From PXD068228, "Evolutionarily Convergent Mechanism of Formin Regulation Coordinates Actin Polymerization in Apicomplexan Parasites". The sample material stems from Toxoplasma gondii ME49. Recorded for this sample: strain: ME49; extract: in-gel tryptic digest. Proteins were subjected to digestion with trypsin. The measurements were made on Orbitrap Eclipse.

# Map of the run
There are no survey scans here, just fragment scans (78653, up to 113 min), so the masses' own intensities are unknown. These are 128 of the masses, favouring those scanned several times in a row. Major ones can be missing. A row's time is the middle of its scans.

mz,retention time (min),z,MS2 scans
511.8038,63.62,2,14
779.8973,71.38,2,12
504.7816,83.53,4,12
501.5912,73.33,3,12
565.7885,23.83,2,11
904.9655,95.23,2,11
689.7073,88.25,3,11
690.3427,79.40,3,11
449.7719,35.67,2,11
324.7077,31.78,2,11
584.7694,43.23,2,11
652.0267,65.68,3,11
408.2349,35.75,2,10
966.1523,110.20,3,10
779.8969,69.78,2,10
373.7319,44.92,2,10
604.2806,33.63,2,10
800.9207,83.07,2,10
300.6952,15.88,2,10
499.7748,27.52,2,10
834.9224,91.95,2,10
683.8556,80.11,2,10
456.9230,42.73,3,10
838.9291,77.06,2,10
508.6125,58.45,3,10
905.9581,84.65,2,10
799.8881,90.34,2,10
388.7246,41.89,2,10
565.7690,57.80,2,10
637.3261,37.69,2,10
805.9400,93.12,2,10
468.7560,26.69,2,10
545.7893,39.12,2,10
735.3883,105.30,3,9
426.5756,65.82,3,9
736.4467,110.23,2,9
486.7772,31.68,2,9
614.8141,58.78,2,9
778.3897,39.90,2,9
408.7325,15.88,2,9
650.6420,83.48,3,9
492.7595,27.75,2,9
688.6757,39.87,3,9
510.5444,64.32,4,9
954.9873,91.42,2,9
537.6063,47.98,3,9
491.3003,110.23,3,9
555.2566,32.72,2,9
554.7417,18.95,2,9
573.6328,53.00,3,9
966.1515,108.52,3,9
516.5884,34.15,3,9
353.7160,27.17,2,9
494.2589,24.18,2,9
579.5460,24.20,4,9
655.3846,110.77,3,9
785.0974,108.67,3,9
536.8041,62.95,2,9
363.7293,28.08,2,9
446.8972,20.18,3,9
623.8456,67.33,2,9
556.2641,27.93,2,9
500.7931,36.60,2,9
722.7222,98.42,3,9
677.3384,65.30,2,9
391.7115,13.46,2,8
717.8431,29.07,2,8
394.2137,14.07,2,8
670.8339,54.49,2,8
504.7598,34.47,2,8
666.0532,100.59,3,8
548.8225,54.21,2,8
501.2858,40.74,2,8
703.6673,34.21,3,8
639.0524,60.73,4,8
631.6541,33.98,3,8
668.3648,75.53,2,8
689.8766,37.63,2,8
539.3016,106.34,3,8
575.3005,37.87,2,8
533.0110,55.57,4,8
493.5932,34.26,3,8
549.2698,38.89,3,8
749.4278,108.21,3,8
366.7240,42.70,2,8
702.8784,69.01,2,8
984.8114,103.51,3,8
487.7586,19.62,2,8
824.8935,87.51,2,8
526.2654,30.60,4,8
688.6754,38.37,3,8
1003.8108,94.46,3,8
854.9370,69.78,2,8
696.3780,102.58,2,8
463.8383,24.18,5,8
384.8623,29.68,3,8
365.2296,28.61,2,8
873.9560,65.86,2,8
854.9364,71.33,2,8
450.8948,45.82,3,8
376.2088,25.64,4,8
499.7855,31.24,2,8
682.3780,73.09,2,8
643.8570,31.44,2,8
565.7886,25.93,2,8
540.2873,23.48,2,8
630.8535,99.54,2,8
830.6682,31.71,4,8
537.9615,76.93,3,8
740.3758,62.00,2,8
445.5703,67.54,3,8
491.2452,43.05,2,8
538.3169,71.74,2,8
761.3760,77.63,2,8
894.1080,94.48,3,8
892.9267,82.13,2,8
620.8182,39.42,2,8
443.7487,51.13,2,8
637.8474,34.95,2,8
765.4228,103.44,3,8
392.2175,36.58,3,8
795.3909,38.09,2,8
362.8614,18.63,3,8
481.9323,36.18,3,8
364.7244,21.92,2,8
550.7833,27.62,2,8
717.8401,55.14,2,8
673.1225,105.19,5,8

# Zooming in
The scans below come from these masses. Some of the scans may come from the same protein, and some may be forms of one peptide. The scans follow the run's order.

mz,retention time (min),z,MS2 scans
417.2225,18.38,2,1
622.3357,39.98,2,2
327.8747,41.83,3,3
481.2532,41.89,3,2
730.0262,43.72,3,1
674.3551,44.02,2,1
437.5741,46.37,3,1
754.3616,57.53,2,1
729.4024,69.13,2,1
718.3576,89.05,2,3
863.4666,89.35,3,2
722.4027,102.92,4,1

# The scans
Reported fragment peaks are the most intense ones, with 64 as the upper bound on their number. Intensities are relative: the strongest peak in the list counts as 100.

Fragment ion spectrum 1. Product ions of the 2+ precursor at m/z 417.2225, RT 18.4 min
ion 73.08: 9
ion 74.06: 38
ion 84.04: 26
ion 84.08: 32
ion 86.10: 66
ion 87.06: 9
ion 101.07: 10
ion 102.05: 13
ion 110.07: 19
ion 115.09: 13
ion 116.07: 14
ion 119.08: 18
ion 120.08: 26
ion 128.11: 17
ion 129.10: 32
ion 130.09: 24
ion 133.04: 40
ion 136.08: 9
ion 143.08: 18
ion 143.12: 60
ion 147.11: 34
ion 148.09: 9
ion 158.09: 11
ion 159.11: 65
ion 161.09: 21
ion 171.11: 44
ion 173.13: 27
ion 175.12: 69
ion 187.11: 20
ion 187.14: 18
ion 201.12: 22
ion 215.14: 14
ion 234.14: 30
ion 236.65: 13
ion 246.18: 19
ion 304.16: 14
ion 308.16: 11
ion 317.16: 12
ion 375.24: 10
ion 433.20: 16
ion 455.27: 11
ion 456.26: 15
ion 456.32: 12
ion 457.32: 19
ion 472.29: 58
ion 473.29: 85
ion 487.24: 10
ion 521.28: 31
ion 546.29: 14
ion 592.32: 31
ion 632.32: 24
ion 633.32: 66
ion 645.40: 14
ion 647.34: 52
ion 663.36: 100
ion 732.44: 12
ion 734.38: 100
Labelled peaks: 175.12 (y1); 304.16 (y2); 433.20 (y3); 546.29 (y4); 633.32 (y5); 317.16 (y5^2); 734.38 (y6); 201.12 (b2); 158.09 (y1-17); 308.16 (y5-18^2); 173.13 (a2); 74.06 (immonium T); 84.04 (immonium E-18); 86.10 (immonium L/I); 102.05 (immonium E)
Leading candidate: VTSIEER (90%) / SVTLEER (5%)
The evidence is split between these peptides.

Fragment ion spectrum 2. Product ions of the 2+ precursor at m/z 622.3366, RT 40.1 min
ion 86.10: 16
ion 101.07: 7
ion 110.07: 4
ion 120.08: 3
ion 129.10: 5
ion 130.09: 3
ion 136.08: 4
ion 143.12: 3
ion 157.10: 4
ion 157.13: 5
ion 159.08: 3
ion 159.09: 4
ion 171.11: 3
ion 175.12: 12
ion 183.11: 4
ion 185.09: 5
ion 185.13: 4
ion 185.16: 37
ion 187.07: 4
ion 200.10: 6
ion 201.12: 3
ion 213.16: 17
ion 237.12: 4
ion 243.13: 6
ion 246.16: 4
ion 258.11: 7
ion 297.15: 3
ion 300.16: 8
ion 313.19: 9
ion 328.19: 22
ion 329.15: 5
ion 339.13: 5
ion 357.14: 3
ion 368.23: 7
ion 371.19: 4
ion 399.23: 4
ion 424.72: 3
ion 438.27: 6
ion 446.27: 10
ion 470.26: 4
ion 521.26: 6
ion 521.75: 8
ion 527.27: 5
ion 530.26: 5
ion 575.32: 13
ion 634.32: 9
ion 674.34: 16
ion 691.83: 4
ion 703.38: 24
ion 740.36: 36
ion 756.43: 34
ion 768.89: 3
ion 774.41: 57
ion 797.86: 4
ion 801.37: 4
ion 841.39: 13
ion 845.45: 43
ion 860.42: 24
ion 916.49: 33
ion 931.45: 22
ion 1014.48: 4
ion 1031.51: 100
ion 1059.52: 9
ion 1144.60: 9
Labelled peaks: 175.12 (y1); 246.16 (y2); 446.27 (y4); 575.32 (y5); 703.38 (y6); 774.41 (y7); 845.45 (y8); 916.49 (y9); 1031.51 (y10); 1144.60 (y11); 213.16 (b2); 328.19 (b3); 399.23 (b4); 470.26 (b5); 1014.48 (y10-17); 185.16 (a2); 157.13 (internal-LA-28); 159.08 (internal-DA-28); 183.11 (internal-SL-18); 185.13 (internal-LA); 187.07 (internal-DA); 200.10 (internal-AQ); 201.12 (internal-SL); 258.11 (internal-QE); 300.16 (internal-LDA); 329.15 (internal-AQE); 86.10 (immonium L/I); 101.07 (immonium Q)
Leading candidate: VLDAAAQESLAR (99%)

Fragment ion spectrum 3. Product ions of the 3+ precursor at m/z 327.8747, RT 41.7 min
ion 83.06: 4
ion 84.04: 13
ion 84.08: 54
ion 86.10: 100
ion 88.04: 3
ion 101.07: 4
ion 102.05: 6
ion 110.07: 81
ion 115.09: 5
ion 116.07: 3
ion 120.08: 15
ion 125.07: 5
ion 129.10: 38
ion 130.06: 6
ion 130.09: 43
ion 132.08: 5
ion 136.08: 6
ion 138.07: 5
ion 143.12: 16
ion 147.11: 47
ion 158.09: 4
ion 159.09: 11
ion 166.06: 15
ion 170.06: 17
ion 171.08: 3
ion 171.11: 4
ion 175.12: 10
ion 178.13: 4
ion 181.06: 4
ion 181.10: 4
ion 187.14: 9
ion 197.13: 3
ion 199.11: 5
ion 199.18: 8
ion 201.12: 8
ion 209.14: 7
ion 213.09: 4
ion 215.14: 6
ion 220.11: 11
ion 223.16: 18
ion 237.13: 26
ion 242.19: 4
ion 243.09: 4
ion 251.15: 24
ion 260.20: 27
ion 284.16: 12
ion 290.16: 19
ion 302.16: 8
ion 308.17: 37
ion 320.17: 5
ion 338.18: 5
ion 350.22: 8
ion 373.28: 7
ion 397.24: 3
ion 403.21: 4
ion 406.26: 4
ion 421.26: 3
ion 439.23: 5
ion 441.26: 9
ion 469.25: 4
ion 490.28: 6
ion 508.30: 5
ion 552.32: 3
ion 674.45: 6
Labelled peaks: 147.11 (y1); 260.20 (y2); 373.28 (y3); 187.14 (y3^2); 674.45 (y6); 406.26 (y7^2); 171.11 (b2); 308.17 (b3); 129.10 (y1-18); 130.09 (y1-17); 242.19 (y2-18); 397.24 (y7-18^2); 290.16 (b3-18); 490.28 (b5-18); 143.12 (a2); 197.13 (internal-TL-18); 201.12 (internal-LS); 209.14 (internal-VH-28); 215.14 (internal-TL); 223.16 (internal-HL-28); 237.13 (internal-VH); 251.15 (internal-HL); 320.17 (internal-HLS-18); 338.18 (internal-HLS); 350.22 (internal-VHL); 439.23 (internal-HLST); 84.08 (immonium K-17); 86.10 (immonium L/I); 110.07 (immonium H)
Leading candidate: AVHLSTLLK (99%)

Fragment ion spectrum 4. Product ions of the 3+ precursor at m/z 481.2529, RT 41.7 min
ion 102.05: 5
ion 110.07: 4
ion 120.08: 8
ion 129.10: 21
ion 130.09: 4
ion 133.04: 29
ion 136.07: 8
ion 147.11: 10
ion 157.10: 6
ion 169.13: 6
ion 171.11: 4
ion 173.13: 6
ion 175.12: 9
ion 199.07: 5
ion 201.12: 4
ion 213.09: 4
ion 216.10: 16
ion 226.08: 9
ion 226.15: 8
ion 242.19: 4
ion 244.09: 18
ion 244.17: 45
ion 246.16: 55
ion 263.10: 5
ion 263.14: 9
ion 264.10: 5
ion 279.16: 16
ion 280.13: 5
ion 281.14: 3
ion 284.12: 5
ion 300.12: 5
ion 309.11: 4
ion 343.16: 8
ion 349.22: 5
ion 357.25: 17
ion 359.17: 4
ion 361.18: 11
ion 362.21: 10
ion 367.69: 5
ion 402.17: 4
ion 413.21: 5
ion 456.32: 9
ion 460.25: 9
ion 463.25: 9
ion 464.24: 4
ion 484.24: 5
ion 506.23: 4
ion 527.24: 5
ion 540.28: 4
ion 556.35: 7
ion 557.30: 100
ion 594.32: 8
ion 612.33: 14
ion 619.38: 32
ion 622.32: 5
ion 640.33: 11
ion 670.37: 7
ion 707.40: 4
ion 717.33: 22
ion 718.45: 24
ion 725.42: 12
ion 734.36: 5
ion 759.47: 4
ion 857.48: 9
Labelled peaks: 175.12 (y1); 246.16 (y2); 361.18 (y3); 460.25 (y4); 557.30 (y5); 279.16 (y5^2); 717.33 (y6); 359.17 (y6^2); 242.19 (b2); 612.33 (b6); 725.42 (b7); 540.28 (y5-17); 594.32 (b6-18); 707.40 (b7-18); 284.12 (internal-APD); 300.12 (internal-PDS); 413.21 (internal-PDSL); 133.04 (immonium C(cam))
Leading candidate: LKAPDSLC[Carbamidomethyl]PVDAR (99%)

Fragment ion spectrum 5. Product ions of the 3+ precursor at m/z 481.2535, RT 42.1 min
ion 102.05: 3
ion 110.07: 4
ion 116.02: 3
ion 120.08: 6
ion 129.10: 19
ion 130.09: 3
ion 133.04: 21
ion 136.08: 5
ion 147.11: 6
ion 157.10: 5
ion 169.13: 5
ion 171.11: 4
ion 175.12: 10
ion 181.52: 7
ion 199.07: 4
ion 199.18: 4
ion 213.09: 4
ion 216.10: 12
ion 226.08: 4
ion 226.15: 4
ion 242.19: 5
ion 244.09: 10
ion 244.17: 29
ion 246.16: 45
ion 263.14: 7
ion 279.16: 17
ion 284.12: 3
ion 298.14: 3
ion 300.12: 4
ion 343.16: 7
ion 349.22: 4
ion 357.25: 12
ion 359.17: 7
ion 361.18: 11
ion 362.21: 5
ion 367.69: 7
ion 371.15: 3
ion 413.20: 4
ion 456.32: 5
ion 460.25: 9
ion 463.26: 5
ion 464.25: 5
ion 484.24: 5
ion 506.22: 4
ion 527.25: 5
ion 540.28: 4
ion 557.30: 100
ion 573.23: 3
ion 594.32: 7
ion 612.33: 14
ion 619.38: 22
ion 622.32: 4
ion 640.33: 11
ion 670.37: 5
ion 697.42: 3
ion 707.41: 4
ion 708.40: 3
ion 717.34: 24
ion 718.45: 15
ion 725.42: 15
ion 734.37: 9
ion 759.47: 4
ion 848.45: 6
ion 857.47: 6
Same precursor as scan 4 and at about the same time. The peaks in common include scan 4's y1, y2, y3, y4, y5, y5^2, y6 and y6^2.
Labelled peaks: 175.12 (y1); 246.16 (y2); 361.18 (y3); 460.25 (y4); 557.30 (y5); 279.16 (y5^2); 717.34 (y6); 359.17 (y6^2); 242.19 (b2); 612.33 (b6); 725.42 (b7); 540.28 (y5-17); 594.32 (b6-18); 707.41 (b7-18); 708.40 (b7-17); 697.42 (a7); 213.09 (internal-PD); 284.12 (internal-APD); 300.12 (internal-PDS); 371.15 (internal-APDS); 413.20 (internal-PDSL); 573.23 (internal-PDSLC[Carbamidomethyl]); 133.04 (immonium C(cam))
Leading candidate: LKAPDSLC[Carbamidomethyl]PVDAR (99%)

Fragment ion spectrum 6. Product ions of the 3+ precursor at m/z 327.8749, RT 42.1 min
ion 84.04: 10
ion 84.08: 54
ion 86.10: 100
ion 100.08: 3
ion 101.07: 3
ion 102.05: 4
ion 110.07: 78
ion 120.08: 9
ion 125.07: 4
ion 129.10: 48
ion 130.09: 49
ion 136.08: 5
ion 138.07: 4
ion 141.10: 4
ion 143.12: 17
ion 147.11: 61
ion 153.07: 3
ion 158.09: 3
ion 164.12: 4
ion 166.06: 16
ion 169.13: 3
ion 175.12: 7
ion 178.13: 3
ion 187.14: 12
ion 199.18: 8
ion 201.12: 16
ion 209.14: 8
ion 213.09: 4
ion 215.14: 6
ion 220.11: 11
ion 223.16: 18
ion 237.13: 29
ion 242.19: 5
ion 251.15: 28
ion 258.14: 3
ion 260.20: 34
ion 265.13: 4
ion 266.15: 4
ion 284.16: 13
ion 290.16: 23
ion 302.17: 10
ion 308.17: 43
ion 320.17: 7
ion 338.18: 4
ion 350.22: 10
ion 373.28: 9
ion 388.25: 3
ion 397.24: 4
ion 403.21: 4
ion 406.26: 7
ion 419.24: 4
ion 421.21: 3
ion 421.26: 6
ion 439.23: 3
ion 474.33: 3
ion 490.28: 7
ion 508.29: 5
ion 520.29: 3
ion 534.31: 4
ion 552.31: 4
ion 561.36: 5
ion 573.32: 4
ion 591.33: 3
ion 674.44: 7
Same precursor as scan 3 and at about the same time. The peaks in common include that scan's b3, y1, y2, y3, y3^2, y6 and y7^2.
Labelled peaks: 147.11 (y1); 260.20 (y2); 373.28 (y3); 187.14 (y3^2); 474.33 (y4); 561.36 (y5); 674.44 (y6); 406.26 (y7^2); 308.17 (b3); 421.26 (b4); 129.10 (y1-18); 130.09 (y1-17); 242.19 (y2-18); 290.16 (b3-18); 490.28 (b5-18); 591.33 (b6-18); 143.12 (a2); 201.12 (internal-LS); 209.14 (internal-VH-28); 215.14 (internal-TL); 223.16 (internal-HL-28); 237.13 (internal-VH); 251.15 (internal-HL); 320.17 (internal-HLS-18); 338.18 (internal-HLS); 350.22 (internal-VHL); 439.23 (internal-HLST); 84.08 (immonium K-17); 86.10 (immonium L/I); 110.07 (immonium H)
Leading candidate: AVHLSTLLK (99%)

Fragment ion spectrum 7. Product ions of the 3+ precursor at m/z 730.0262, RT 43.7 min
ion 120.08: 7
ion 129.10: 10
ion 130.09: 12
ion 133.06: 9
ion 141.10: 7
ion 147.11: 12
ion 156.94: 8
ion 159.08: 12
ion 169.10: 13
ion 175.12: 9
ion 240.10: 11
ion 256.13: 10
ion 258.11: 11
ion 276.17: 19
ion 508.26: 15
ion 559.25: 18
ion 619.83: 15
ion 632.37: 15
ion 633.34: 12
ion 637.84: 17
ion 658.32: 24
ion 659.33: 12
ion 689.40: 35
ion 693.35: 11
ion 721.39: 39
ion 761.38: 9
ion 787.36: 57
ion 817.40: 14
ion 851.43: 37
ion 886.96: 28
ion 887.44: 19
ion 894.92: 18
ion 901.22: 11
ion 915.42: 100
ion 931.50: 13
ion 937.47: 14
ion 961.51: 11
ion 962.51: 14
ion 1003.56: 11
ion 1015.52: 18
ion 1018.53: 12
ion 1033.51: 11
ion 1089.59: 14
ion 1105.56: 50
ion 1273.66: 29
Labelled peaks: 147.11 (y1); 632.37 (y5); 689.40 (y6); 931.50 (y8); 1018.53 (y9); 1105.56 (y10); 1273.66 (y12); 159.08 (b2); 559.25 (b5); 658.32 (b6); 787.36 (b7); 915.42 (b8); 129.10 (y1-18); 130.09 (y1-17); 141.10 (internal-PA-28); 169.10 (internal-PA); 240.10 (internal-EQ-18); 256.13 (internal-PAS); 258.11 (internal-EQ); 120.08 (immonium F)
Leading candidate: GTRDEVEQPASSNQGPQFLK (99%)

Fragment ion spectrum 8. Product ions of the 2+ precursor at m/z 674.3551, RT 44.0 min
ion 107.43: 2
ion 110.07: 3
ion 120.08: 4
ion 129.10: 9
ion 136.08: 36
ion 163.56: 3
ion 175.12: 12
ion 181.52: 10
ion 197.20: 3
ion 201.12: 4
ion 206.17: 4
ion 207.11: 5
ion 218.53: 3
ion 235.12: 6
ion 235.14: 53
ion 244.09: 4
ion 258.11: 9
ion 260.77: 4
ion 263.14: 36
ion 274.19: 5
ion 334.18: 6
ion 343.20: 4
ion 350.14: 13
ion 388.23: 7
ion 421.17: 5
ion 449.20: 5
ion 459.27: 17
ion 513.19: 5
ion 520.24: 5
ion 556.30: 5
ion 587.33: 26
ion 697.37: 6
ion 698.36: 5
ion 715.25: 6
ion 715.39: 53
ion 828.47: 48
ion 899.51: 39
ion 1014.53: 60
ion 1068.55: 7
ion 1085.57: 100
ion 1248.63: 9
Labelled peaks: 175.12 (y1); 274.19 (y2); 388.23 (y3); 459.27 (y4); 587.33 (y5); 715.39 (y6); 828.47 (y7); 899.51 (y8); 1014.53 (y9); 1085.57 (y10); 1248.63 (y11); 263.14 (b2); 334.18 (b3); 449.20 (b4); 520.24 (b5); 698.36 (y6-17); 1068.55 (y10-17); 235.14 (a2); 258.11 (internal-ADA); 350.14 (internal-YAD); 421.17 (internal-YADA); 136.08 (immonium Y)
Leading candidate: VYADALQQANVR (99%)

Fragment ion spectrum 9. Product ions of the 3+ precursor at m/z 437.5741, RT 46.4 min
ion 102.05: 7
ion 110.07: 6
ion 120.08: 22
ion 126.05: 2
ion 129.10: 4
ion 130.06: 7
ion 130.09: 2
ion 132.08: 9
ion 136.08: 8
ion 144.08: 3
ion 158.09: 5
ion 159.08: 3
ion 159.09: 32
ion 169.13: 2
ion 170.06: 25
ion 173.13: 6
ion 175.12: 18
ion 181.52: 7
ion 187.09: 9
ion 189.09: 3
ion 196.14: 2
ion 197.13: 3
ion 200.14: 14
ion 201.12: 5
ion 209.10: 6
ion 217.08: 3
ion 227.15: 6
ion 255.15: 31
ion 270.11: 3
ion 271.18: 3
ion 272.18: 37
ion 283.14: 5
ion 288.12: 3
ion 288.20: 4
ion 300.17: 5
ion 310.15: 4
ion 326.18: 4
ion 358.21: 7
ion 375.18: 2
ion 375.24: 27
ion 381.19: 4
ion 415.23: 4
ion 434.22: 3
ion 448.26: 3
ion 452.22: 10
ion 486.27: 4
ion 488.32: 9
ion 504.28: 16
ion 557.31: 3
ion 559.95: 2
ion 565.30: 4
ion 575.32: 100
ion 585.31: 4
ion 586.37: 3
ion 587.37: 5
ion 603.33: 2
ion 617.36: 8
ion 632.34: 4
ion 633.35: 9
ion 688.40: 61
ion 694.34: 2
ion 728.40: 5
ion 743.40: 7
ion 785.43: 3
Labelled peaks: 175.12 (y1); 288.20 (y2); 375.24 (y3); 488.32 (y4); 617.36 (y5); 209.10 (b2); 310.15 (b3); 381.19 (b4); 452.22 (b5); 565.30 (b6); 694.34 (b7); 158.09 (y1-17); 271.18 (y2-17); 358.21 (y3-17); 728.40 (y6-18); 434.22 (b5-18); 102.05 (immonium E); 110.07 (immonium H)
Leading candidate: AHTAALEELSIR (99%)

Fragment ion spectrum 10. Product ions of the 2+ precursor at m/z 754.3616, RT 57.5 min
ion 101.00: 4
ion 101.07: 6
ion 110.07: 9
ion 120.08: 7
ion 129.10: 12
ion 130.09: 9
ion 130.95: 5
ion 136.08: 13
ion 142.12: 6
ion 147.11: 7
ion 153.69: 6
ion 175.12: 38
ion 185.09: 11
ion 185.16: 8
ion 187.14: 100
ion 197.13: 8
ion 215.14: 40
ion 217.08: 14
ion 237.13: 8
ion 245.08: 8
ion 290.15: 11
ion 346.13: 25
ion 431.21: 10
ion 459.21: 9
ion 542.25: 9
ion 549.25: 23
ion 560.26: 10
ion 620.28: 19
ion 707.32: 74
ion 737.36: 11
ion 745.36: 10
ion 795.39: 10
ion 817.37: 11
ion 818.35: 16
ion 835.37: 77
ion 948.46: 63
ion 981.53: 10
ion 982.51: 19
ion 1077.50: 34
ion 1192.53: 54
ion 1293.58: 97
Labelled peaks: 175.12 (y1); 290.15 (y2); 549.25 (y4); 620.28 (y5); 707.32 (y6); 835.37 (y7); 948.46 (y8); 1077.50 (y9); 1192.53 (y10); 1293.58 (y11); 215.14 (b2); 431.21 (b4); 560.26 (b5); 817.37 (y7-18); 818.35 (y7-17); 197.13 (b2-18); 542.25 (b5-18); 187.14 (a2); 217.08 (internal-TD); 245.08 (internal-DE); 346.13 (internal-TDE); 459.21 (internal-LTDE); 101.07 (immonium Q)
Leading candidate: TLTDELQSAC[Carbamidomethyl]VDR (90%)

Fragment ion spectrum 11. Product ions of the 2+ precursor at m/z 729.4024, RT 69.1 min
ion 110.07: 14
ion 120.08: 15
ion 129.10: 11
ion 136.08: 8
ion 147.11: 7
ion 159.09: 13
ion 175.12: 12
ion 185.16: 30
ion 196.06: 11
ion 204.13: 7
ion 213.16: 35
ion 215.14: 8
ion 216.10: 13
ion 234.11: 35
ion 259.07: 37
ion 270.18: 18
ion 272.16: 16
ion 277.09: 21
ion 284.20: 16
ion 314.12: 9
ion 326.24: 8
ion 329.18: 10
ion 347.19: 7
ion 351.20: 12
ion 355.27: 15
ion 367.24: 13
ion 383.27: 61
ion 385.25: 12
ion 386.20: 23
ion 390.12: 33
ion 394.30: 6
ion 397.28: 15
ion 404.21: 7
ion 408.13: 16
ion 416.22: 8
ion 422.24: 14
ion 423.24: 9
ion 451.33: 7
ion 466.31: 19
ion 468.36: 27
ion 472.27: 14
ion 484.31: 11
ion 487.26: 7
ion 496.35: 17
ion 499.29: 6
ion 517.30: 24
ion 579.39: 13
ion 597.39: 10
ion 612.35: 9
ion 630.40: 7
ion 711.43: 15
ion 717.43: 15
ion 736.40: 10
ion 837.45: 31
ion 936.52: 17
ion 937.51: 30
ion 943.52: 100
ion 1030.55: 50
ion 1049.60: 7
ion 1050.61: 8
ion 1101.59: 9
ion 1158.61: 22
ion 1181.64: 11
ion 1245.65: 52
Labelled peaks: 175.12 (y1); 630.40 (y6); 717.43 (y7); 943.52 (y9); 472.27 (y9^2); 1030.55 (y10); 1101.59 (y11); 1158.61 (y12); 1245.65 (y13); 213.16 (b2); 185.16 (a2); 216.10 (internal-SGA); 272.16 (internal-ASL); 329.18 (internal-LSGA); 385.25 (internal-ASLL)
Leading candidate: VLSGASPESAASLLR (99%)

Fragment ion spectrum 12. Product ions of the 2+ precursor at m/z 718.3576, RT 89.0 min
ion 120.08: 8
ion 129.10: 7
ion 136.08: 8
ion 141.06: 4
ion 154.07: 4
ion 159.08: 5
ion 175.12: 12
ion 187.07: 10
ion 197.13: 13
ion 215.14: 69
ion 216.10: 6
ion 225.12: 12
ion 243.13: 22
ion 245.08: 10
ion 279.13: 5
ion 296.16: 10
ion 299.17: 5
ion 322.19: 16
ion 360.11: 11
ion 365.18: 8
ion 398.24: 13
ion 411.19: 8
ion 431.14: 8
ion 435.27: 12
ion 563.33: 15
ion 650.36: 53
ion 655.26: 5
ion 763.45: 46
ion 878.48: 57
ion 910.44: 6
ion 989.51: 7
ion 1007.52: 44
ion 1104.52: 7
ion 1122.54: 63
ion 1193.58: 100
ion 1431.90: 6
Labelled peaks: 175.12 (y1); 322.19 (y2); 435.27 (y3); 563.33 (y4); 650.36 (y5); 763.45 (y6); 878.48 (y7); 1007.52 (y8); 1122.54 (y9); 1193.58 (y10); 243.13 (b2); 989.51 (y8-18); 225.12 (b2-18); 296.16 (b3-18); 411.19 (b4-18); 655.26 (b6-18); 215.14 (a2); 159.08 (internal-AD-28); 187.07 (internal-AD); 216.10 (internal-SQ); 245.08 (internal-DE); 360.11 (internal-DED); 431.14 (internal-ADED); 120.08 (immonium F)
Leading candidate: ELADEDLSQLFR (99%)

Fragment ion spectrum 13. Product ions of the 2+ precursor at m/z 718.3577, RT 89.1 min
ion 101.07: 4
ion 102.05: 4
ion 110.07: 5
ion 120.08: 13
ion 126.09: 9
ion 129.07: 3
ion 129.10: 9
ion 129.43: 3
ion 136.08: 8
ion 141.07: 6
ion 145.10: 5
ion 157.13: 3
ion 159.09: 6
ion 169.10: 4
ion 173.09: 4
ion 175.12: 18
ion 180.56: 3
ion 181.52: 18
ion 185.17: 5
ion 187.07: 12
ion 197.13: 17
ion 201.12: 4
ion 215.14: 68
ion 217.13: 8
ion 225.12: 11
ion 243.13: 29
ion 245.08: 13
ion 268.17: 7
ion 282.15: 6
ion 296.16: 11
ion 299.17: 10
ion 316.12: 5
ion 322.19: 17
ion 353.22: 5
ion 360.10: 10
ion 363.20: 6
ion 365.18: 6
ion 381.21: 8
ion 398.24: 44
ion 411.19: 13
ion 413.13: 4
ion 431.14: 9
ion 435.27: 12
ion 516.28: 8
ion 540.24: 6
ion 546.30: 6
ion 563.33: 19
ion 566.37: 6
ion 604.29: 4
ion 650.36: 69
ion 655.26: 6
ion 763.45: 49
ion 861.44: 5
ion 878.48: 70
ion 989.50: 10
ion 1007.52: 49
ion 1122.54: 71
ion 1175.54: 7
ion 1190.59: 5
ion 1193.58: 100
The same precursor as scan 12 and at about the same time. The peaks in common include that scan's y3, y4, y5, y6, y7, y8, y9 and y10.
Labelled peaks: 175.12 (y1); 322.19 (y2); 435.27 (y3); 563.33 (y4); 650.36 (y5); 763.45 (y6); 878.48 (y7); 1007.52 (y8); 1122.54 (y9); 1193.58 (y10); 243.13 (b2); 546.30 (y4-17); 989.50 (y8-18); 225.12 (b2-18); 296.16 (b3-18); 411.19 (b4-18); 655.26 (b6-18); 102.05 (a1); 215.14 (a2); 187.07 (internal-AD); 201.12 (internal-LS); 245.08 (internal-DE); 316.12 (internal-ADE); 360.10 (internal-DED); 431.14 (internal-ADED); 101.07 (immonium Q); 120.08 (immonium F)
Leading candidate: ELADEDLSQLFR (99%)

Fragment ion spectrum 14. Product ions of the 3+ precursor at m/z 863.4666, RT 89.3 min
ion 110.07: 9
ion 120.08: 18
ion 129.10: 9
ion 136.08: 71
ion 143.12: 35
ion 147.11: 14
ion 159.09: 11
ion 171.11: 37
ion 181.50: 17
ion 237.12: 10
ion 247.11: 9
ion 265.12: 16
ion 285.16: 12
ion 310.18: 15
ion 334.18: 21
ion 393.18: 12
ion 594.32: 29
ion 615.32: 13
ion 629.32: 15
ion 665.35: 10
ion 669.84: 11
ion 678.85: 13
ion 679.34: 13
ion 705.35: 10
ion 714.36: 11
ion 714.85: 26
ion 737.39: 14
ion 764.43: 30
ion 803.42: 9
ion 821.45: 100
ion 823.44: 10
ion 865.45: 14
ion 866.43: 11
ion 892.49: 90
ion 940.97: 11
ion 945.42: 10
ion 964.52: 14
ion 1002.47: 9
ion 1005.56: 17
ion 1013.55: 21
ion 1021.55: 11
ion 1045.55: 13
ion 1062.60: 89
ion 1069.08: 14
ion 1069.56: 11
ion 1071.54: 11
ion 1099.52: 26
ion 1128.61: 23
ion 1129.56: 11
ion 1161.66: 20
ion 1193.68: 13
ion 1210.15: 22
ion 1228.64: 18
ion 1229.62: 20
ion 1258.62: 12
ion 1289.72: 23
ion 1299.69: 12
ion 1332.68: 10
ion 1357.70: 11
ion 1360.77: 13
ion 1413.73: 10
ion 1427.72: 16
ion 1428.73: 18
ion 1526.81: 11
Labelled peaks: 147.11 (y1); 310.18 (y2); 594.32 (y5); 764.43 (y7); 821.45 (y8); 892.49 (y9); 1005.56 (y10); 1062.60 (y11); 1161.66 (y12); 1289.72 (y14); 1360.77 (y15); 1013.55 (y22^2); 171.11 (b2); 334.18 (b3); 1228.64 (b12); 1299.69 (b13); 678.85 (b14^2); 1427.72 (b15); 714.36 (b15^2); 1526.81 (b16); 129.10 (y1-18); 1045.55 (y11-17); 1069.08 (y23-17^2); 669.84 (b14-18^2); 705.35 (b15-18^2); 143.12 (a2); 237.12 (internal-YT-28); 247.11 (internal-YT-18); 265.12 (internal-YT); 285.16 (internal-IGN); 393.18 (internal-YTQ); 110.07 (immonium H); 136.08 (immonium Y); 1428.73 (b15 13C)
Leading candidate: AVYTQGTSVHALAGAVGLAGGIGNLYK (99%)

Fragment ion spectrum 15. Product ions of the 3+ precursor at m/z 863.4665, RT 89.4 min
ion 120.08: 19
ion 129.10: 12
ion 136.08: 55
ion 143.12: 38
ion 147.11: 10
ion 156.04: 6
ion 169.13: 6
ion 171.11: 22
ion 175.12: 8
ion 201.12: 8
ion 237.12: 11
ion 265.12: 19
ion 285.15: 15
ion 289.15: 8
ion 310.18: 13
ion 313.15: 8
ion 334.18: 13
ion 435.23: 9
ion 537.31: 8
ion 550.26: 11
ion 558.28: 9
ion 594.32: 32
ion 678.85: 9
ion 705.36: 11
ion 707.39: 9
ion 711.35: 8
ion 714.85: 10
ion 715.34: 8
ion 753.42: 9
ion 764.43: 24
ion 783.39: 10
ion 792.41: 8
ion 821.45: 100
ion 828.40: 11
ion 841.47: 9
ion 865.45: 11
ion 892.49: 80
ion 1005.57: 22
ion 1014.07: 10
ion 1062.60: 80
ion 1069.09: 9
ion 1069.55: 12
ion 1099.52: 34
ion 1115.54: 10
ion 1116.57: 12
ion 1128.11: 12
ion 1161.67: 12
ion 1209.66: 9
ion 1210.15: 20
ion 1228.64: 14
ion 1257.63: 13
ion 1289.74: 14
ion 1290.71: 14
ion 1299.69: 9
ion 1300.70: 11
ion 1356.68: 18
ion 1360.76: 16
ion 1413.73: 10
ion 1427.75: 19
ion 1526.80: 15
Same precursor as scan 14 and at about the same time. The peaks in common include scan 14's y7, y8, y9, y10, y11, y12, y14 and y15.
Labelled peaks: 147.11 (y1); 310.18 (y2); 537.31 (y4); 594.32 (y5); 764.43 (y7); 821.45 (y8); 892.49 (y9); 1005.57 (y10); 1062.60 (y11); 1161.67 (y12); 1289.74 (y14); 1360.76 (y15); 841.47 (y18^2); 1128.11 (y24^2); 1209.66 (y25^2); 171.11 (b2); 334.18 (b3); 435.23 (b4); 1115.54 (b11); 558.28 (b11^2); 1228.64 (b12); 1299.69 (b13); 1356.68 (b14); 678.85 (b14^2); 1427.75 (b15); 1526.80 (b16); 792.41 (b17^2); 129.10 (y1-18); 289.15 (y5-17^2); 1069.09 (y23-17^2); 705.36 (b15-18^2); 143.12 (a2); 237.12 (internal-YT-28); 265.12 (internal-YT); 285.15 (internal-IGN); 136.08 (immonium Y)
Leading candidate: AVYTQGTSVHALAGAVGLAGGIGNLYK (99%)

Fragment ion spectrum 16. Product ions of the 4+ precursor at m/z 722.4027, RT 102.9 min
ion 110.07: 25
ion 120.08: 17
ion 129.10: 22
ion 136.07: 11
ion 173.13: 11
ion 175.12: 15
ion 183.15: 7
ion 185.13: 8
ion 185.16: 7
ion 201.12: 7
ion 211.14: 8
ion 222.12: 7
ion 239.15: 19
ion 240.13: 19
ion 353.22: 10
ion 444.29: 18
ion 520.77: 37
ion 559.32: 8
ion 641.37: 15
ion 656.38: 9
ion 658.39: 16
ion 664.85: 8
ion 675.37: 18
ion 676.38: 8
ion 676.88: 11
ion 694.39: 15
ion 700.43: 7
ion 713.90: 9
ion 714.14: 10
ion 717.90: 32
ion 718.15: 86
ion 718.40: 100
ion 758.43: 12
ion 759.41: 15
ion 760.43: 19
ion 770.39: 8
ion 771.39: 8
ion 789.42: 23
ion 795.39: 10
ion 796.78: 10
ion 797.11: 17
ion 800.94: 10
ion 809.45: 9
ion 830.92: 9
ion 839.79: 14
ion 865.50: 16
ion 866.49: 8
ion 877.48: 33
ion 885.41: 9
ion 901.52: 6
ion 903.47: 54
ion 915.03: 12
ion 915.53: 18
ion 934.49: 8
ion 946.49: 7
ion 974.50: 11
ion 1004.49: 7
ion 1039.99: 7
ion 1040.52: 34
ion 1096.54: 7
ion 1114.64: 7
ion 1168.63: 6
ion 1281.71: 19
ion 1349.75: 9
Labelled peaks: 175.12 (y1); 444.29 (y4); 559.32 (y5); 658.39 (y6); 789.42 (y7); 903.47 (y8); 1040.52 (y9); 520.77 (y9^2); 675.37 (y12^2); 759.41 (y14^2); 758.43 (y20^3); 796.78 (y21^3); 839.79 (y22^3); 877.48 (y23^3); 239.15 (b2-18); 240.13 (b2-17); 120.08 (b2-18^2); 353.22 (b3-17); 676.38 (b11-18^2); 676.88 (b11-17^2); 760.43 (b13-18^2); 809.45 (b14-17^2); 865.50 (b15-18^2); 915.03 (b16-18^2); 915.53 (b16-17^2); 717.90 (p-18^4); 718.15 (p-17^4); 183.15 (internal-PL-28); 211.14 (internal-PL); 110.07 (immonium H); 136.07 (immonium Y); 718.40 (p-17^4 13C); 797.11 (y21^3 13C)
Leading candidate: QKLEDLIRPLYPAPLVHNMVDAVVR (90%)

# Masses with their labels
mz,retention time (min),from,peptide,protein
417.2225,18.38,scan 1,VTSIEER,Prenylcysteine oxidase (S8ETF6)
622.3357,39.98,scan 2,VLDAAAQESLAR,E3 ubiquitin protein ligase (A0A125YVQ7)
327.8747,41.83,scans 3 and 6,AVHLSTLLK,Prenylcysteine oxidase (S8ETF6)
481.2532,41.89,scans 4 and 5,LKAPDSLC[Carbamidomethyl]PVDAR,Prenylcysteine oxidase (S8ETF6)
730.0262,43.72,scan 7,GTRDEVEQPASSNQGPQFLK,Prenylcysteine oxidase (S8ETF6)
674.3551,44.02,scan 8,VYADALQQANVR,E3 ubiquitin protein ligase (A0A125YVQ7)
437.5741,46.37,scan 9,AHTAALEELSIR,E3 ubiquitin protein ligase (A0A125YVQ7)
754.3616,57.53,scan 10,TLTDELQSAC[Carbamidomethyl]VDR,E3 ubiquitin protein ligase (A0A125YVQ7)
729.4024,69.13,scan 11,VLSGASPESAASLLR,E3 ubiquitin protein ligase (A0A125YVQ7)
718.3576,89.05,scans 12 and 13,ELADEDLSQLFR,Prenylcysteine oxidase (S8ETF6)
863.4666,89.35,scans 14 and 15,AVYTQGTSVHALAGAVGLAGGIGNLYK,Prenylcysteine oxidase (S8ETF6)
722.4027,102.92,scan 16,QKLEDLIRPLYPAPLVHNMVDAVVR,Prenylcysteine oxidase (S8ETF6)

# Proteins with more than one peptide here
- Scans 1, 3, 4, 5, 6, 7, 12, 13, 14, 15 and 16: 7 peptides of Prenylcysteine oxidase (TGME49_236010, S8ETF6). These scans cover residues 159-178, 279-339, 365-371, 387-399 and 516-527 of its 611 residues.
- Scans 2, 8, 9, 10 and 11: 5 peptides of E3 ubiquitin protein ligase (TGME49_217220, A0A125YVQ7). These scans cover residues 311-325, 538-550, 840-851, 896-907 and 944-955 of its 1027 residues.